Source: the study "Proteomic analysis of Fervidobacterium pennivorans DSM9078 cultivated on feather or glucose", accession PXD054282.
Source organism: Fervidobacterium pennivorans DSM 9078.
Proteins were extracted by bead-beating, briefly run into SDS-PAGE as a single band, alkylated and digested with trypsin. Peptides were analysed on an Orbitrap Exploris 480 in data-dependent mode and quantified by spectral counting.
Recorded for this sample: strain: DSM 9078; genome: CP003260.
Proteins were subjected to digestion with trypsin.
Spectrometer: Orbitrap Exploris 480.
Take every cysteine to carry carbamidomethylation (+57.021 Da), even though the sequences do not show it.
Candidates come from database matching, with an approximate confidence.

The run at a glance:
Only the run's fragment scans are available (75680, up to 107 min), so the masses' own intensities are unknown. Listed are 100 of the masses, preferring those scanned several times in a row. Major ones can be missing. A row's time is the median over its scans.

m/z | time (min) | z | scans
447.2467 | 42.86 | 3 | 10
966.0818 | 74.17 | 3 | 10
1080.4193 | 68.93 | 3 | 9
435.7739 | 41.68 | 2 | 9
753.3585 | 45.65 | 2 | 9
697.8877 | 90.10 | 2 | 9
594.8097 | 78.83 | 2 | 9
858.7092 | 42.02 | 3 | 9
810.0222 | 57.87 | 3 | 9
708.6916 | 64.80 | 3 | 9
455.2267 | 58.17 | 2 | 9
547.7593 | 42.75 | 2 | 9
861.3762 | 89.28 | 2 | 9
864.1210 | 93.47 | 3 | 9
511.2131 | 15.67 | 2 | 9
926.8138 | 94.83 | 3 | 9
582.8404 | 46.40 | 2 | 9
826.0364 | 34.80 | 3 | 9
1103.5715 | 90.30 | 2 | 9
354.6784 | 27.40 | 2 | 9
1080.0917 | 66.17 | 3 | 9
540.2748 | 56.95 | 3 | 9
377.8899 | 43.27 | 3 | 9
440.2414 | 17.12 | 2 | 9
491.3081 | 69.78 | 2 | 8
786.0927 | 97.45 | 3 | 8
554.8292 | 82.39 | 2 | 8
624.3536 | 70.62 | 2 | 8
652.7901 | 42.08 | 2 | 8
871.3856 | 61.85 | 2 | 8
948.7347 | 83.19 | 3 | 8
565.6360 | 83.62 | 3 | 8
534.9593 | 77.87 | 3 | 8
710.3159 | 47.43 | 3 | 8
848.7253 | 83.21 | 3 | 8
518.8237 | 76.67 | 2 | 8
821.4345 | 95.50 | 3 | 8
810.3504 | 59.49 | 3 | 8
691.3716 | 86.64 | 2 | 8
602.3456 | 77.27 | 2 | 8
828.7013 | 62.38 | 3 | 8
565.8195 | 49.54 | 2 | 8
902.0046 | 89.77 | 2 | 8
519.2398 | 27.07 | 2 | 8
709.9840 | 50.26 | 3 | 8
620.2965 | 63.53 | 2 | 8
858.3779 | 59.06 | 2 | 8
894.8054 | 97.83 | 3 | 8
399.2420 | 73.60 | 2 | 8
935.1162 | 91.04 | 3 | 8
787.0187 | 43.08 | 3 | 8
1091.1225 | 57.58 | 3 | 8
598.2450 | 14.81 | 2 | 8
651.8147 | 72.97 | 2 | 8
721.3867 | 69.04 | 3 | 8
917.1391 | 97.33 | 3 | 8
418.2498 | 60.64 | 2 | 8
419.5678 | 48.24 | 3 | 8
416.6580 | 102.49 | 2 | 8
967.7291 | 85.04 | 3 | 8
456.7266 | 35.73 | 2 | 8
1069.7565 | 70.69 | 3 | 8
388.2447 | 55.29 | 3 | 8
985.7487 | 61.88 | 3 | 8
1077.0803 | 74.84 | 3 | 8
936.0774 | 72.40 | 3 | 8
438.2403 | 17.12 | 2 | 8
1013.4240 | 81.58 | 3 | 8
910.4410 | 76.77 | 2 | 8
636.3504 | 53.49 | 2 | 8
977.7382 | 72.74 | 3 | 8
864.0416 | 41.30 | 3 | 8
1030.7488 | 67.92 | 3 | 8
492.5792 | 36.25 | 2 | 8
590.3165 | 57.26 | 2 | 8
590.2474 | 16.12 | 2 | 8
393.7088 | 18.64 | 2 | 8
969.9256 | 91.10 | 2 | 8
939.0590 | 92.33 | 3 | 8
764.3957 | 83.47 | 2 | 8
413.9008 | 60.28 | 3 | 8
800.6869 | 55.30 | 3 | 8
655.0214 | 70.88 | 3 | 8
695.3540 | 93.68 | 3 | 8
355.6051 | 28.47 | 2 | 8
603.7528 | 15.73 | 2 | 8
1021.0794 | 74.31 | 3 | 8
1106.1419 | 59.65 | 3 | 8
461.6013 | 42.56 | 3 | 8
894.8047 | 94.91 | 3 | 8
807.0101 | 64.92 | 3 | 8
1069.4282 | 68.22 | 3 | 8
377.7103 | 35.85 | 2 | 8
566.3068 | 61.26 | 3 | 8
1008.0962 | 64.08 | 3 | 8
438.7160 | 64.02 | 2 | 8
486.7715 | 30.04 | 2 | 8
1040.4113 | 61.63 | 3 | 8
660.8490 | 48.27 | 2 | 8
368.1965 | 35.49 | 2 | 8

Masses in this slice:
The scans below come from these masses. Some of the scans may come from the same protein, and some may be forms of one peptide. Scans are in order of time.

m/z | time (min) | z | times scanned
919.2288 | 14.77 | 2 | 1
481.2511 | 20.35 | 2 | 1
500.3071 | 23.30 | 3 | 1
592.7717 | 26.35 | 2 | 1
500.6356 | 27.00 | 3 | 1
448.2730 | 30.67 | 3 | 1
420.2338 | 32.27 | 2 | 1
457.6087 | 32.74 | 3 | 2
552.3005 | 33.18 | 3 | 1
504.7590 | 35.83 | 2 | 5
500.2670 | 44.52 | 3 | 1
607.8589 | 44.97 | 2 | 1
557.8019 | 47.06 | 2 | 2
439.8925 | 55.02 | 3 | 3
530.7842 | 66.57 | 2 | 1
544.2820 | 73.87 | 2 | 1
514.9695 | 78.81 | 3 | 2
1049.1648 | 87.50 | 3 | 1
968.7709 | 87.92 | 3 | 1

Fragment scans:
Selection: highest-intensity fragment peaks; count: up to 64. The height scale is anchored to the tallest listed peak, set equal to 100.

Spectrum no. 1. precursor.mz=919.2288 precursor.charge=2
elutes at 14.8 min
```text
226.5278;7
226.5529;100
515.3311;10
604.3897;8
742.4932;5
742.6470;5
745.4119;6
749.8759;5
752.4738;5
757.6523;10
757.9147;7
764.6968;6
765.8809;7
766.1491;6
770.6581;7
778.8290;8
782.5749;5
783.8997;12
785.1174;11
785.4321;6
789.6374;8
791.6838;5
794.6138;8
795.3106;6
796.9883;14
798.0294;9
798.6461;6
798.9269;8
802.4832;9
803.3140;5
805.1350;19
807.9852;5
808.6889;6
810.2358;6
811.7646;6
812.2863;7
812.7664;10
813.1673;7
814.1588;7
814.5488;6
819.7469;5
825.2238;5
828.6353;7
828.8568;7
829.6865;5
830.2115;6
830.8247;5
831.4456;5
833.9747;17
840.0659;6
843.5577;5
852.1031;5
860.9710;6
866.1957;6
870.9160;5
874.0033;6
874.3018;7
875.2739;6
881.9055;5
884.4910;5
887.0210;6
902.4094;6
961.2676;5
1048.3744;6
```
Call: none found

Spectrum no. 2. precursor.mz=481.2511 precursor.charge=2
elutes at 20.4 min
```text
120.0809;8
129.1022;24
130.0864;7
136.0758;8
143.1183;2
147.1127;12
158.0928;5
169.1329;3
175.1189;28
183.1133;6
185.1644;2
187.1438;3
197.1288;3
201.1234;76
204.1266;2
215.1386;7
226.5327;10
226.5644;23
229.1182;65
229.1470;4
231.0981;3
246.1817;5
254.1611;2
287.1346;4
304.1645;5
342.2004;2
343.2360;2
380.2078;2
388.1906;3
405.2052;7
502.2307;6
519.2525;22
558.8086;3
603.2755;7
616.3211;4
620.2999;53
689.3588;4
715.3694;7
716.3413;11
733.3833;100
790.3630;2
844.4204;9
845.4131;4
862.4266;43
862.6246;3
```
Call: VELTNTER
P(correct): 0.99
Fragment ions: 158.0928 y1-NH3, 175.1189 y1, 187.1438 int. LT-CO, 197.1288 int. LT-H2O, 201.1234 a2, 215.1386 int. LT, 229.1182 b2, 231.0981 int. TE, 287.1346 y2-NH3, 304.1645 y2, 342.2004 b3, 405.2052 y3, 502.2307 y4-NH3, 519.2525 y4, 603.2755 y5-NH3, 620.2999 y5, 715.3694 y6-H2O, 733.3833 y6, 844.4204 y7-H2O, 862.4266 y7

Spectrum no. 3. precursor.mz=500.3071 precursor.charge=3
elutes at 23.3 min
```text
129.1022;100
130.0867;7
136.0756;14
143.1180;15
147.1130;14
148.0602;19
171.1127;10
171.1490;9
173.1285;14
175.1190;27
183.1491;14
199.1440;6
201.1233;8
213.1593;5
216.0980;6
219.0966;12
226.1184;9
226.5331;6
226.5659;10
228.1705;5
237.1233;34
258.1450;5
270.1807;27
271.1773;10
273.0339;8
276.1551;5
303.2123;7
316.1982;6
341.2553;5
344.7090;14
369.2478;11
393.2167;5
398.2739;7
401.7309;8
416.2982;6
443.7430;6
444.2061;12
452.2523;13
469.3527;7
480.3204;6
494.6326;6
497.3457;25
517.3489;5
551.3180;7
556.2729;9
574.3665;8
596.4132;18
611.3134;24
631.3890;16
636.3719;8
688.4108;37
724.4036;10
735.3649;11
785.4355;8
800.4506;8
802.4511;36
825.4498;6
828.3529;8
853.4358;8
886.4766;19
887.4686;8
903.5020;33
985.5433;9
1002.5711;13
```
Call: KVGIVVTNGGGTIKR
P(correct): 0.99
Fragment ions: 143.1180 int. GI-CO, 171.1127 int. GI, 171.1490 int. VV-CO, 173.1285 int. VT-CO, 175.1190 y1, 199.1440 int. VV, 201.1233 int. VT, 213.1593 int. IV, 216.0980 int. TN, 228.1705 b2, 270.1807 int. VGI, 303.2123 y2, 316.1982 y6 2+, 344.7090 y7 2+, 369.2478 int. VGIV, 393.2167 y8-NH3 2+, 398.2739 b4, 401.7309 y8 2+, 416.2982 y3, 443.7430 y9-NH3 2+, 452.2523 y9 2+, 469.3527 a5, 480.3204 b5-NH3, 494.6326 parent-NH3 3+, 497.3457 b5, 517.3489 y4, 551.3180 y11 2+, 574.3665 y5, 596.4132 b6, 631.3890 y6, 636.3719 y13 2+, 688.4108 y7, 785.4355 y8-NH3, 802.4511 y8, 886.4766 y9-NH3, 903.5020 y9, 985.5433 y10-NH3, 1002.5711 y10

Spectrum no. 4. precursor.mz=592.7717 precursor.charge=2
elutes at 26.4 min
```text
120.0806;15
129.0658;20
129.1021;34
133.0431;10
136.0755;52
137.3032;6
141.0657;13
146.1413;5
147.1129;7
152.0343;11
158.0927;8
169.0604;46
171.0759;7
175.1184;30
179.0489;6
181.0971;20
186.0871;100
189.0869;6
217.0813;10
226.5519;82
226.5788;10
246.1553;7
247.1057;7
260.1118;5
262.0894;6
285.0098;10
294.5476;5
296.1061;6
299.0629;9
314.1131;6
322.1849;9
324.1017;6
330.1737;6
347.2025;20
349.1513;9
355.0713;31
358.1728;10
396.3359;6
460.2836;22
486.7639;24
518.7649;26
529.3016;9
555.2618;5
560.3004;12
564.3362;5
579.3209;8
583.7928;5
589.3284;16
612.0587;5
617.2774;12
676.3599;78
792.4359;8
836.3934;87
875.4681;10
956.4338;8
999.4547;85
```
Call: GQYCSEITAR
P(correct): 0.99
Fragment ions: 133.0431 imm C(cam), 136.0755 imm Y, 158.0927 a2, 169.0604 b2-NH3, 175.1184 y1, 186.0871 b2, 189.0869 int. SE-CO, 217.0813 int. SE, 246.1553 y2, 296.1061 int. YC-CO, 324.1017 int. YC, 330.1737 y3-NH3, 347.2025 y3, 349.1513 b3, 460.2836 y4, 589.3284 y5, 676.3599 y6, 836.3934 y7, 999.4547 y8

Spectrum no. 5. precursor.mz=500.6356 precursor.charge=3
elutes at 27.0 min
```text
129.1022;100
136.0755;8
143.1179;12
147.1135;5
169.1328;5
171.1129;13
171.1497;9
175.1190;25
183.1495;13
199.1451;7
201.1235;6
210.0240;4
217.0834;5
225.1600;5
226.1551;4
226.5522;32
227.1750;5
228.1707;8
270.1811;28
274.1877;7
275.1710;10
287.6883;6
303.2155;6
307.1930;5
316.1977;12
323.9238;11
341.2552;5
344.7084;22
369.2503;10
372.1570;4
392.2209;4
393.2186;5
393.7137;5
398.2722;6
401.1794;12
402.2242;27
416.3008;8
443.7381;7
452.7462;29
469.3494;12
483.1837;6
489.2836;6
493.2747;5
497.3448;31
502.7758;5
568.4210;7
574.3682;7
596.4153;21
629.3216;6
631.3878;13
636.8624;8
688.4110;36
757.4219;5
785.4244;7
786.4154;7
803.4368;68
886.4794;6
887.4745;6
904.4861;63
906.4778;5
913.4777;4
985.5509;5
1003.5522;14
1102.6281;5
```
Against scan 3, the neutral mass is about 0.99 Da heavier. The peaks in common include scan 3's y1, y2, y3, y5, y6, y6 2+, y7 and y7 2+. Moved by the same mass, divided by the ion's charge: that scan's y8 to 803.4368, y8 2+ to 402.2242, y9 to 904.4861, y9 2+ to 452.7462, y10 to 1003.5522.
Call: KVGIVVTN(deam)GGGTIKR
P(correct): 0.99
Fragment ions: 143.1179 int. GI-CO, 171.1129 int. GI, 171.1497 int. VV-CO, 175.1190 y1, 199.1451 int. VV, 201.1235 int. VT, 217.0834 int. TN(deam), 228.1707 b2, 270.1811 int. VGI, 287.6883 y5 2+, 303.2155 y2, 307.1930 y6-H2O 2+, 316.1977 y6 2+, 344.7084 y7 2+, 369.2503 int. VGIV, 393.2186 y8-H2O 2+, 393.7137 y8-NH3 2+, 398.2722 b4, 402.2242 y8 2+, 416.3008 y3, 443.7381 y9-H2O 2+, 452.7462 y9 2+, 469.3494 a5, 493.2747 y10-H2O 2+, 497.3448 b5, 568.4210 a6, 574.3682 y5, 596.4153 b6, 631.3878 y6, 636.8624 y13 2+, 688.4110 y7, 785.4244 y8-H2O, 786.4154 y8-NH3, 803.4368 y8, 886.4794 y9-H2O, 904.4861 y9, 985.5509 y10-H2O, 1003.5522 y10, 1102.6281 y11

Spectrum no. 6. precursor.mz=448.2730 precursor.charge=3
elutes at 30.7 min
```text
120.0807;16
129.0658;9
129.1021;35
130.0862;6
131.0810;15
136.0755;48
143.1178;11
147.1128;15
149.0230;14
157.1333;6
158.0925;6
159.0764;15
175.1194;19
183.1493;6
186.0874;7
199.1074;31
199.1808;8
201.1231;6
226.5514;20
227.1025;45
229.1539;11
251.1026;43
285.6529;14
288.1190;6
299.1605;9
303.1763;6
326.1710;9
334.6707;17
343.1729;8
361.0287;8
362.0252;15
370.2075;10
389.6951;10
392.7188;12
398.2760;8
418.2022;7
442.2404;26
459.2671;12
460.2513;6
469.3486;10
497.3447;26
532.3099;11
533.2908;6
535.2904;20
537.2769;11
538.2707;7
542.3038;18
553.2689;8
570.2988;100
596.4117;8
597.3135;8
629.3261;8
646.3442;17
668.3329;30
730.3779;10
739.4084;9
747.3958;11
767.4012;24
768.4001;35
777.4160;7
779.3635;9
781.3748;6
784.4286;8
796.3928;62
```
Compared with scan 3, this peptide measures about 156.10 Da lighter. The peaks in common include that scan's b4, b5 and b6. Moved by the same mass: that scan's y2 to 147.1128 (y1 here), y7 to 532.3099 (y6 here), y8 to 646.3442 (y7 here), y9 to 747.3958 (y8 here).
Call: KVGIVVTNGGGTIK
P(correct): 0.90
Fragment ions: 129.1021 y1-H2O, 130.0862 y1-NH3, 147.1128 y1, 201.1231 y4-NH3 2+, 398.2760 b4, 469.3486 a5, 497.3447 b5, 532.3099 y6, 542.3038 b12 2+, 596.4117 b6, 629.3261 y7-NH3, 646.3442 y7, 730.3779 y8-NH3, 747.3958 y8

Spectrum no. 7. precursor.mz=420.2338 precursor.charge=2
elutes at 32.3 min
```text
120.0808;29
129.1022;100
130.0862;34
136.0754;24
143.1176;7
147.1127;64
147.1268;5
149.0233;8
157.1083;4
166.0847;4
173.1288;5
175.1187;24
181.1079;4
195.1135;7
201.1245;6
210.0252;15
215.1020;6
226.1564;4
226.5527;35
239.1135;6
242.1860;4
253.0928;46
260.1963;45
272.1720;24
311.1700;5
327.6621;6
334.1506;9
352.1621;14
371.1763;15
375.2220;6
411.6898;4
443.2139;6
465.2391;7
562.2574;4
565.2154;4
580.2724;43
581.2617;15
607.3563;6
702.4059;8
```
Call: HDVLDLK
P(correct): 0.99
Fragment ions: 129.1022 y1-H2O, 130.0862 y1-NH3, 147.1127 y1, 215.1020 int. DV, 242.1860 y2-H2O, 253.0928 b2, 260.1963 y2, 334.1506 b3-H2O, 352.1621 b3, 375.2220 y3, 443.2139 int. DVLD, 465.2391 b4, 562.2574 b5-H2O, 580.2724 b5, 702.4059 y6

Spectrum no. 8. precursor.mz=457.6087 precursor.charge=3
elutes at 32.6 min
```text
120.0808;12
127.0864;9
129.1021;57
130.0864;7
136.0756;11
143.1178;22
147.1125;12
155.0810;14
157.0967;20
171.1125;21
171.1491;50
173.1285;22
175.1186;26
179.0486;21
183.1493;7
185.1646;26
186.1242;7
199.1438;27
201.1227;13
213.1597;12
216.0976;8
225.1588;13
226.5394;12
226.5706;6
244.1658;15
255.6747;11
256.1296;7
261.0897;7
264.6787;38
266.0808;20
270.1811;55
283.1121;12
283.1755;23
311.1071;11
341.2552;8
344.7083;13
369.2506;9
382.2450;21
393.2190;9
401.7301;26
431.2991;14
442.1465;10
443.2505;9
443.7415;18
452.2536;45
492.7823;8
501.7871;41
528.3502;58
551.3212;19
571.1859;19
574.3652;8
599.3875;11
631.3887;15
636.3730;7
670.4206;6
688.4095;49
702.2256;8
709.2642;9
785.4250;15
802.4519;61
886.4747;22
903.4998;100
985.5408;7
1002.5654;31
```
Relative to scan 3, the neutral mass is about 128.10 Da lighter. Recurring here: that scan's y7 2+, y8, y8 2+, y9, y9 2+, y10, y11 2+ and y13 2+. Moved by the same mass: that scan's b4 to 270.1811 (b3 here), b5 to 369.2506 (b4 here).
Call: VGIVVTNGGGTIKR
P(correct): 0.99
Fragment ions: 129.1021 a2, 143.1178 int. GI-CO, 157.0967 b2, 171.1125 int. GI, 171.1491 int. VV-CO, 173.1285 int. VT-CO, 175.1186 y1, 185.1646 int. IV-CO, 199.1438 int. VV, 201.1227 int. VT, 213.1597 int. IV, 216.0976 int. TN, 270.1811 b3, 341.2552 a4, 344.7083 y7 2+, 369.2506 b4, 393.2190 y8-NH3 2+, 401.7301 y8 2+, 443.2505 y9-H2O 2+, 443.7415 y9-NH3 2+, 452.2536 y9 2+, 492.7823 y10-H2O 2+, 501.7871 y10 2+, 551.3212 y11 2+, 574.3652 y5, 631.3887 y6, 636.3730 y13 2+, 688.4095 y7, 785.4250 y8-NH3, 802.4519 y8, 886.4747 y9-NH3, 903.4998 y9, 985.5408 y10-NH3, 1002.5654 y10
Apparently also in the isolation window: M(ox)YMEMAAPGKVK [z=3] - 147.1125 y1, 311.1071 b2, 431.2991 y4, 442.1465 b3, 528.3502 y5, 571.1859 b4, 599.3875 y6, 670.4206 y7, 702.2256 b5

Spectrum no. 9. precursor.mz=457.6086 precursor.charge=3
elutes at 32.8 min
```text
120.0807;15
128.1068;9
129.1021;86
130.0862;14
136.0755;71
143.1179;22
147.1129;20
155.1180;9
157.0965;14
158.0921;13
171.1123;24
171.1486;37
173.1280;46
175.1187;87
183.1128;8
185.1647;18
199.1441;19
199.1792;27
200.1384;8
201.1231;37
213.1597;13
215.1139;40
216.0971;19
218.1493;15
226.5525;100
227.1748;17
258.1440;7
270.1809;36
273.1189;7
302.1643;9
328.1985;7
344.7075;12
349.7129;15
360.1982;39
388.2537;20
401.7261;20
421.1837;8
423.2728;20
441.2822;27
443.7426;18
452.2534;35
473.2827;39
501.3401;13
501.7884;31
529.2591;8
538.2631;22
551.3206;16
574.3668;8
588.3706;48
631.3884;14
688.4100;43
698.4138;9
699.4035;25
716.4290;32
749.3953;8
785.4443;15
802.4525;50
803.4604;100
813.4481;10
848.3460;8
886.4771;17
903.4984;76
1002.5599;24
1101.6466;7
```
Same precursor as scan 8 and at about the same time. Recurring here: scan 8's y7 2+, y8, y8 2+, y9, y9 2+, y10, y10 2+ and y11 2+.
Call: VGIVVTNGGGTIKR
P(correct): 0.99
Fragment ions: 129.1021 a2, 157.0965 b2, 158.0921 y1-NH3, 175.1187 y1, 200.1384 y3-NH3 2+, 216.0971 int. GGT, 270.1809 b3, 273.1189 int. TNG, 344.7075 y7 2+, 401.7261 y8 2+, 443.7426 y9-NH3 2+, 452.2534 y9 2+, 501.7884 y10 2+, 551.3206 y11 2+, 574.3668 y5, 631.3884 y6, 688.4100 y7, 802.4525 y8, 886.4771 y9-NH3, 903.4984 y9, 1002.5599 y10

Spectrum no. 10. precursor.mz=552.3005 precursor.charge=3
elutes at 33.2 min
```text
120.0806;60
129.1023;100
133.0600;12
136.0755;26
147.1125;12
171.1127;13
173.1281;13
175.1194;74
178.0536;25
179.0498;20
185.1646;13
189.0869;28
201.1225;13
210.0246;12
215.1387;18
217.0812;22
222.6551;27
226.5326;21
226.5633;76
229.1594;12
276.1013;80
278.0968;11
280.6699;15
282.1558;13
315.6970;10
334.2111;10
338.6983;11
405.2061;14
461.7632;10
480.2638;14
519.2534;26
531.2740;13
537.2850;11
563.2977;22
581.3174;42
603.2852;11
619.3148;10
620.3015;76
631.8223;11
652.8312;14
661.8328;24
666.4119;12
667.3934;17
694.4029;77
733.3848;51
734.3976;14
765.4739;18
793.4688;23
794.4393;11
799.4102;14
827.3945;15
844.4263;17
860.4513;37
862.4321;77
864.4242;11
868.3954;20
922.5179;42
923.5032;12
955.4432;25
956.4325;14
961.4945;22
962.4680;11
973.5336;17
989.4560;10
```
Compared with scan 2, the neutral mass is about 693.39 Da heavier. Shared peaks include scan 2's y1, y3, y4, y5, y6 and y7. Shifted by that mass: that scan's b2 to 922.5179 (b8 here).
Call: RHVSTLVELTNTER
P(correct): 0.99
Fragment ions: 175.1194 y1, 282.1558 b5-H2O 2+, 338.6983 b6-H2O 2+, 405.2061 y3, 461.7632 b8 2+, 480.2638 b4, 519.2534 y4, 563.2977 b5-H2O, 581.3174 b5, 603.2852 y5-NH3, 620.3015 y5, 694.4029 b6, 733.3848 y6, 765.4739 a7, 793.4688 b7, 844.4263 y7-H2O, 862.4321 y7, 922.5179 b8, 961.4945 y8

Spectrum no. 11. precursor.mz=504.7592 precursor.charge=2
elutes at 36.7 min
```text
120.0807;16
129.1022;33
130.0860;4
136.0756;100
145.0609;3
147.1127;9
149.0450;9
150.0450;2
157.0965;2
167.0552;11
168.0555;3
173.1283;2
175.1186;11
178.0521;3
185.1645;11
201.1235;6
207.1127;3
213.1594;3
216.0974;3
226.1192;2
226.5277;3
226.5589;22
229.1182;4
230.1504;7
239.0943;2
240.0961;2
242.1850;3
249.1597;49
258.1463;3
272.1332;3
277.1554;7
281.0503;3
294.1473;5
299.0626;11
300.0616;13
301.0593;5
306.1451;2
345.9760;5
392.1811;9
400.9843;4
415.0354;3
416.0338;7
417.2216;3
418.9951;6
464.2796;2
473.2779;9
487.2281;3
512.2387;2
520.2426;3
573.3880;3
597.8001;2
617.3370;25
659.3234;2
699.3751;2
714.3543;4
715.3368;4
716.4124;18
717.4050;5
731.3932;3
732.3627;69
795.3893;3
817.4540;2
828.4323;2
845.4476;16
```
Call: YLDLSQNR
P(correct): 0.98
Fragment ions: 136.0756 imm Y, 173.1283 int. LS-CO, 175.1186 y1, 201.1235 int. LS, 216.0974 int. SQ, 229.1182 int. LD, 249.1597 a2, 272.1332 y2-NH3, 277.1554 b2, 392.1811 b3, 417.2216 y3, 487.2281 y4-NH3, 617.3370 y5, 714.3543 y6-H2O, 715.3368 y6-NH3, 732.3627 y6, 845.4476 y7

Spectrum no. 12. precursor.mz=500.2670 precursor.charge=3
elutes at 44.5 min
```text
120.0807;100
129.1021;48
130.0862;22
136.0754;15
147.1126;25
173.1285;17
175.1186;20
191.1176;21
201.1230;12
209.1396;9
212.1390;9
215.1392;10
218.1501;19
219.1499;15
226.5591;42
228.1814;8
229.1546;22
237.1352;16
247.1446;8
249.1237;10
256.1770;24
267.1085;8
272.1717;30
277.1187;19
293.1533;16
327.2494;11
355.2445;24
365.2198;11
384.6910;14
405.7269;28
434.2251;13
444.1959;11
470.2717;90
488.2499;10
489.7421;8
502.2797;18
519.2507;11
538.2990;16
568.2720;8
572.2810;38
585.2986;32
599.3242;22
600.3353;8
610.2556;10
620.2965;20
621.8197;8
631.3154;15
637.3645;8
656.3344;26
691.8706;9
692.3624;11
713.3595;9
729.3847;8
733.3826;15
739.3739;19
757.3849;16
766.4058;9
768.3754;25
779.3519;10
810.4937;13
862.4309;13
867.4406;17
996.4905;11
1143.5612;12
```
Compared with scan 10, this peptide measures about 156.10 Da lighter. The peaks in common include that scan's y1, y4, y5, y6 and y7. Moved by the same mass: that scan's b6 to 538.2990 (b5 here), b7 to 637.3645 (b6 here), b8 to 766.4058 (b7 here).
Call: HVSTLVELTNTER
P(correct): 0.90
Fragment ions: 175.1186 y1, 209.1396 a2, 237.1352 b2, 519.2507 y4, 538.2990 b5, 620.2965 y5, 637.3645 b6, 733.3826 y6, 766.4058 b7, 862.4309 y7

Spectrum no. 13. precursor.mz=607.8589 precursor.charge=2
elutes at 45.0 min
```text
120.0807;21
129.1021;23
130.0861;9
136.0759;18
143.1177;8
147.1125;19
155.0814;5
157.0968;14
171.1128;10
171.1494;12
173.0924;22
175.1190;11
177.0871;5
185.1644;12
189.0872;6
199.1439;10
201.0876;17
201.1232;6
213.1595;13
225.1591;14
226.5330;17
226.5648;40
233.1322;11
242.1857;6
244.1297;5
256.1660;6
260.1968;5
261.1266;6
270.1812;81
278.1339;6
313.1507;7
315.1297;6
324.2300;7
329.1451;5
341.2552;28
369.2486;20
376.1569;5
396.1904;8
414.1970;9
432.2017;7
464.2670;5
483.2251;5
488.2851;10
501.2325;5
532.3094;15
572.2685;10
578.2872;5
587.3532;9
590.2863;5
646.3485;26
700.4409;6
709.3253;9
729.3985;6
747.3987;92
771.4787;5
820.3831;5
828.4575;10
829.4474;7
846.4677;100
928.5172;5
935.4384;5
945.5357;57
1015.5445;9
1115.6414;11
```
Relative to scan 6, the neutral mass is about 128.09 Da lighter. Shared peaks include that scan's y1, y6, y7 and y8. Moved by the same mass: scan 6's b4 to 270.1812 (b3 here), b5 to 369.2486 (b4 here).
Call: VGIVVTNGGGTIK
P(correct): 0.99
Fragment ions: 129.1021 a2, 130.0861 y1-NH3, 143.1177 int. GI-CO, 147.1125 y1, 157.0968 b2, 171.1128 int. GI, 171.1494 int. VV-CO, 185.1644 int. IV-CO, 199.1439 int. VV, 201.1232 int. VT, 213.1595 int. IV, 242.1857 a3, 260.1968 y2, 270.1812 b3, 341.2552 a4, 369.2486 b4, 464.2670 y10-H2O 2+, 532.3094 y6, 646.3485 y7, 747.3987 y8, 828.4575 y9-H2O, 829.4474 y9-NH3, 846.4677 y9, 928.5172 y10-NH3, 945.5357 y10, 1115.6414 y12

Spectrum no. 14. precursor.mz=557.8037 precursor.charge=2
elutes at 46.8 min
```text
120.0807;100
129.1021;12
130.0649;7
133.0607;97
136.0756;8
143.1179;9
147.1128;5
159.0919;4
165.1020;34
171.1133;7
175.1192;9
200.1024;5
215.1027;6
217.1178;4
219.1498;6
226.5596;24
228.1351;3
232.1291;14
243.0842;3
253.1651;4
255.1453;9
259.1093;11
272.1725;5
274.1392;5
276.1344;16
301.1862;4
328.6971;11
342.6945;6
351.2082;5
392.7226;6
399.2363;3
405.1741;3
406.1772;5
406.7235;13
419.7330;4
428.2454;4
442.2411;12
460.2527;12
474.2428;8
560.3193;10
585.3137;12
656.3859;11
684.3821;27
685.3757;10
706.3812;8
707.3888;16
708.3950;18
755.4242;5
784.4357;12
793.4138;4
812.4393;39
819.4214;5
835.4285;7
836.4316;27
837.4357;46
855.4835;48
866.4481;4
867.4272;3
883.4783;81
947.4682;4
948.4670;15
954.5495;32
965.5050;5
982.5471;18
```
Call: IREWVQAVN
P(correct): 0.99
Fragment ions: 133.0607 y1, 159.0919 imm W, 215.1027 y2-NH3, 232.1291 y2, 253.1651 b2-NH3, 342.6945 b5 2+, 399.2363 b3, 406.7235 b6 2+, 442.2411 b7 2+, 585.3137 b4, 656.3859 a5, 684.3821 b5, 812.4393 b6, 855.4835 a7, 866.4481 b7-NH3, 883.4783 b7, 954.5495 a8, 982.5471 b8

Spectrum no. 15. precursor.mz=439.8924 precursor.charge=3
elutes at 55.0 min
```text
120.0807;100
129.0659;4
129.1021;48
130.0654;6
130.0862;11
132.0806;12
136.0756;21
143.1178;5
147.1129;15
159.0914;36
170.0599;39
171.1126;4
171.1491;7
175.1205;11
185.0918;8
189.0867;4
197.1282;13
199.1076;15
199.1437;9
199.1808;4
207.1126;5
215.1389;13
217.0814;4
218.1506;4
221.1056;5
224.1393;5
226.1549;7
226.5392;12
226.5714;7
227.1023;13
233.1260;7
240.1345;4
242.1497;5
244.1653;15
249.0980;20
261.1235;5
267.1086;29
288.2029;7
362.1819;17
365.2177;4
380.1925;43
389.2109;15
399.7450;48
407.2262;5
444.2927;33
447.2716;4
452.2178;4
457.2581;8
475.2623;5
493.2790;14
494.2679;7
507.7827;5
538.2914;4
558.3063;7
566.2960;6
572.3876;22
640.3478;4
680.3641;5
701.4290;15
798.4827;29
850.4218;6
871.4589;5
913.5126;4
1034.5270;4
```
Call: WPYEVHVYPK
P(correct): 0.90
Fragment ions: 129.1021 y1-H2O, 130.0862 y1-NH3, 136.0756 imm Y, 147.1129 y1, 159.0914 imm W, 226.1549 y2-H2O, 244.1653 y2, 407.2262 y3, 566.2960 y9 2+, 871.4589 y7, 1034.5270 y8

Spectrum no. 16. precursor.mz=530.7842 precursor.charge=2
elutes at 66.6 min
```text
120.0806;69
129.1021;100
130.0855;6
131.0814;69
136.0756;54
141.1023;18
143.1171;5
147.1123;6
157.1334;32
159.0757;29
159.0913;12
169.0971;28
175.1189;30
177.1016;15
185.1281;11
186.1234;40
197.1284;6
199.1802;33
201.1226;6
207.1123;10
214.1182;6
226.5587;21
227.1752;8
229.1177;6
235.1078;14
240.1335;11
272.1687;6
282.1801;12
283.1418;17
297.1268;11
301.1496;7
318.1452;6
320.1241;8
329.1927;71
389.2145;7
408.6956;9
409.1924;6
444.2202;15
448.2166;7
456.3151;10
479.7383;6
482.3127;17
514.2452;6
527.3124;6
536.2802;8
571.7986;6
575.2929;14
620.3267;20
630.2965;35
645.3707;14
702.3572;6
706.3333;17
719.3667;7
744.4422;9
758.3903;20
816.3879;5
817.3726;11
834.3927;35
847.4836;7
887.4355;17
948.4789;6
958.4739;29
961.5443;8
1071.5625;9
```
Call: LIQMWVDR
P(correct): 0.99
Fragment ions: 159.0913 imm W, 175.1189 y1, 199.1802 a2, 227.1752 b2, 389.2145 y3, 408.6956 y6-H2O 2+, 575.2929 y4, 706.3333 y5, 816.3879 y6-H2O, 817.3726 y6-NH3, 834.3927 y6

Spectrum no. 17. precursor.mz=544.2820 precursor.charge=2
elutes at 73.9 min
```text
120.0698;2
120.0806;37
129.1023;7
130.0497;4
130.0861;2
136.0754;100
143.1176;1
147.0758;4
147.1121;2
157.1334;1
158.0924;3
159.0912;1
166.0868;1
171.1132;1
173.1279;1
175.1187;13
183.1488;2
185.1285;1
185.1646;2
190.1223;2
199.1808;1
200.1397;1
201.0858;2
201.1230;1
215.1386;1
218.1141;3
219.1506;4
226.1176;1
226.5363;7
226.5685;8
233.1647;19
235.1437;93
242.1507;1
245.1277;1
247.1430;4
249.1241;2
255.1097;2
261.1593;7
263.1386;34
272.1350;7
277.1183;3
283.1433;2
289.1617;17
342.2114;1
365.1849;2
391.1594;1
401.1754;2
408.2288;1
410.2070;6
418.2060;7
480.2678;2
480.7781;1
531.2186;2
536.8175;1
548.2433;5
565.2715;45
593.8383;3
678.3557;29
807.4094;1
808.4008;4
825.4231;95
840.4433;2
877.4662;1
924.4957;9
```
Call: YVFIFENR
P(correct): 0.99
Fragment ions: 120.0806 imm F, 136.0754 imm Y, 158.0924 y1-NH3, 175.1187 y1, 219.1506 int. VF-CO, 233.1647 int. FI-CO, 235.1437 a2, 245.1277 b2-H2O, 247.1430 int. VF, 249.1241 int. FE-CO, 261.1593 int. FI, 263.1386 b2, 272.1350 y2-NH3, 277.1183 int. FE, 283.1433 y4 2+, 289.1617 y2, 391.1594 int. FEN, 401.1754 y3-NH3, 408.2288 int. FIF, 410.2070 b3, 418.2060 y3, 548.2433 y4-NH3, 565.2715 y4, 678.3557 y5, 807.4094 y6-H2O, 808.4008 y6-NH3, 825.4231 y6, 924.4957 y7

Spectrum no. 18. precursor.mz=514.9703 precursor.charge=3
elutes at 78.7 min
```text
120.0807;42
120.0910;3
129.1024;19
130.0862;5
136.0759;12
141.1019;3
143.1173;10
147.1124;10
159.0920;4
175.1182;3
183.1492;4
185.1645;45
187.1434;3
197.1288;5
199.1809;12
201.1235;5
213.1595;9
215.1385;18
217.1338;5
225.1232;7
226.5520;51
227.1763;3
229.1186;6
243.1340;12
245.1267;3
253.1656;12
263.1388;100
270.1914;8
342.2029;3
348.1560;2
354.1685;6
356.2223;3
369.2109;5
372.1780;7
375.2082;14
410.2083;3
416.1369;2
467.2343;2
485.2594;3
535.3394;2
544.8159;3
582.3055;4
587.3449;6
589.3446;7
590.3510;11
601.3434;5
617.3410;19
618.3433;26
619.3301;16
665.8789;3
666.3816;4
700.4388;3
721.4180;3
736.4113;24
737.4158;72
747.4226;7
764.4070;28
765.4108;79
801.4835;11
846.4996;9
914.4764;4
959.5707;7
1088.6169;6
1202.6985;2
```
Call: LVELELVKPFPMK
P(correct): 0.99
Fragment ions: 120.0807 imm F, 129.1024 y1-H2O, 130.0862 y1-NH3, 147.1124 y1, 185.1645 a2, 213.1595 b2, 342.2029 b3, 354.1685 int. ELE-H2O, 372.1780 int. ELE, 375.2082 y3, 485.2594 int. ELEL, 544.8159 y9 2+, 601.3434 y10 2+, 619.3301 y5, 665.8789 y11 2+, 666.3816 y11 2+ 13C, 747.4226 y6, 846.4996 y7, 959.5707 y8, 1088.6169 y9

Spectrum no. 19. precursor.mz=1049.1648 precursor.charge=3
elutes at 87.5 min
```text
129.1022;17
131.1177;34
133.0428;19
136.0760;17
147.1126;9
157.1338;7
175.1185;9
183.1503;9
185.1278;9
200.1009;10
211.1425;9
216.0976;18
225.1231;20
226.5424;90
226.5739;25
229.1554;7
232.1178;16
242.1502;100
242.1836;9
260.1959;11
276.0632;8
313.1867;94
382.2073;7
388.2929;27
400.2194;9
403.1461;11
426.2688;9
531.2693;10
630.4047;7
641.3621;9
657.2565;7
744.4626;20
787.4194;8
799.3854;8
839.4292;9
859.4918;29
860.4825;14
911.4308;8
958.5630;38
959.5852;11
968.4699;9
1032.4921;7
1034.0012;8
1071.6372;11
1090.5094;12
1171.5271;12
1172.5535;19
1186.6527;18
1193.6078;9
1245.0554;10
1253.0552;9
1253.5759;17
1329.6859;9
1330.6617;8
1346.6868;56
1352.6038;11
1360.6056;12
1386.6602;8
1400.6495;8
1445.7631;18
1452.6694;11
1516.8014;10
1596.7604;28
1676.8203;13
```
Call: LQALSQYYDENGSCAVCDIVDNEIKLK
P(correct): 0.99
Fragment ions: 129.1022 y1-H2O, 133.0428 imm C(cam), 136.0760 imm Y, 147.1126 y1, 157.1338 int. AL-CO, 185.1278 int. AL, 200.1009 int. QA, 216.0976 int. SQ, 225.1231 b2-NH3, 242.1502 b2, 242.1836 y2-H2O, 260.1959 y2, 276.0632 int. CD, 313.1867 b3, 388.2929 y3, 400.2194 int. QALS, 426.2688 b4, 641.3621 b6, 744.4626 y6, 859.4918 y7, 958.5630 y8, 1032.4921 y18 2+, 1071.6372 y9, 1171.5271 y20 2+, 1186.6527 y10, 1253.0552 y21 2+, 1329.6859 y11-NH3, 1346.6868 y11, 1360.6056 y23 2+, 1445.7631 y12, 1452.6694 y25 2+, 1516.8014 y13, 1676.8203 y14

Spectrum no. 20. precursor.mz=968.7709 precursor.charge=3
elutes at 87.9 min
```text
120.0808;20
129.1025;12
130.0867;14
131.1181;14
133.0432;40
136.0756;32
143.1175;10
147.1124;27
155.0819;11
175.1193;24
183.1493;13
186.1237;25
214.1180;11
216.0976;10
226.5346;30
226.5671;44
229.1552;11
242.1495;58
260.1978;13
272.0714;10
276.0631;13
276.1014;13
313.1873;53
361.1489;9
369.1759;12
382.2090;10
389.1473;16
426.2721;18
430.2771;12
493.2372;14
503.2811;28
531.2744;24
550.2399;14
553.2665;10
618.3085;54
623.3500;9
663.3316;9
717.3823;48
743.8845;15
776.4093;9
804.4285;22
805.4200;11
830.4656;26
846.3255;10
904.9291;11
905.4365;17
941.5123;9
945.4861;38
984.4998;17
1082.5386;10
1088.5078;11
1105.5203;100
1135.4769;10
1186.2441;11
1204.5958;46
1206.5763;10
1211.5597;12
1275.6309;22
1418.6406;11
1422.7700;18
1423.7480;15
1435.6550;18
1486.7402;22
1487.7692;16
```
Compared with scan 19, this peptide measures about 241.18 Da lighter. Shared peaks include scan 19's b2, b3, b4, y1 and y2. Moved by the same mass: scan 19's y6 to 503.2811 (y4 here), y7 to 618.3085 (y5 here), y8 to 717.3823 (y6 here), y9 to 830.4656 (y7 here), y10 to 945.4861 (y8 here).
Call: LQALSQYYDENGSCAVCDIVDNEIK
P(correct): 0.99
Fragment ions: 129.1025 y1-H2O, 130.0867 y1-NH3, 133.0432 imm C(cam), 136.0756 imm Y, 147.1124 y1, 216.0976 int. SQ, 242.1495 b2, 260.1978 y2, 276.0631 int. CD, 313.1873 b3, 389.1473 int. CDI, 426.2721 b4, 503.2811 y4, 553.2665 y9 2+, 618.3085 y5, 623.3500 b6-H2O, 717.3823 y6, 804.4285 b7, 830.4656 y7, 945.4861 y8, 1088.5078 y9-NH3, 1105.5203 y9, 1204.5958 y10, 1211.5597 b10, 1275.6309 y11, 1418.6406 y12-NH3, 1435.6550 y12

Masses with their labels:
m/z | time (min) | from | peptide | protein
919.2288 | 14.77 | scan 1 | unassigned | -
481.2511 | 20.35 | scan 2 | VELTNTER | Galactose-1-phosphate uridylyltransferase (H9UBR8)
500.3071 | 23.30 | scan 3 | KVGIVVTNGGGTIKR | NADPH-dependent FMN reductase (H9UB58)
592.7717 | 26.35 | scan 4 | GQYCSEITAR | purC
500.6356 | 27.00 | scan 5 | KVGIVVTN(deam)GGGTIKR | NADPH-dependent FMN reductase (H9UB58)
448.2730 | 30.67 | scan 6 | KVGIVVTNGGGTIK | NADPH-dependent FMN reductase (H9UB58)
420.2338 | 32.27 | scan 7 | HDVLDLK | purC
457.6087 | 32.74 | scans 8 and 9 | VGIVVTNGGGTIKR | NADPH-dependent FMN reductase (H9UB58)
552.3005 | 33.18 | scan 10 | RHVSTLVELTNTER | Galactose-1-phosphate uridylyltransferase (H9UBR8)
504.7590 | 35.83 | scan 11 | YLDLSQNR | Galactose-1-phosphate uridylyltransferase (H9UBR8)
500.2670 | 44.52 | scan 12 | HVSTLVELTNTER | Galactose-1-phosphate uridylyltransferase (H9UBR8)
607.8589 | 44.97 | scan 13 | VGIVVTNGGGTIK | NADPH-dependent FMN reductase (H9UB58)
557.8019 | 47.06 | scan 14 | IREWVQAVN | NADPH-dependent FMN reductase (H9UB58)
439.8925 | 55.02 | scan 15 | WPYEVHVYPK | Galactose-1-phosphate uridylyltransferase (H9UBR8)
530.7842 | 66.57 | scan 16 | LIQMWVDR | Galactose-1-phosphate uridylyltransferase (H9UBR8)
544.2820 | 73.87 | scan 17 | YVFIFENR | Galactose-1-phosphate uridylyltransferase (H9UBR8)
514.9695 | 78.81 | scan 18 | LVELELVKPFPMK | NADPH-dependent FMN reductase (H9UB58)
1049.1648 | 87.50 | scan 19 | LQALSQYYDENGSCAVCDIVDNEIKLK | Galactose-1-phosphate uridylyltransferase (H9UBR8)
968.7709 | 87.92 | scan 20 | LQALSQYYDENGSCAVCDIVDNEIK | Galactose-1-phosphate uridylyltransferase (H9UBR8)

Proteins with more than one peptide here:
- Scans 2, 10, 11, 12, 15, 16, 17, 19 and 20: 9 peptides of Galactose-1-phosphate uridylyltransferase (Ferpe_0845, H9UBR8). These scans cover residues 102-117, 121-128, 157-183 and 203-226 of its 317 residues.
- Scans 3, 5, 6, 8, 9, 13, 14 and 18: 6 peptides of NADPH-dependent FMN reductase (Ferpe_0622, H9UB58). These scans cover residues 29-41, 106-120 and 155-163 of its 163 residues.
- Scans 4 and 7: 2 peptides of Phosphoribosylaminoimidazole-succinocarboxamide synthase (purC, H9UD56). These scans cover residues 39-55 of its 235 residues.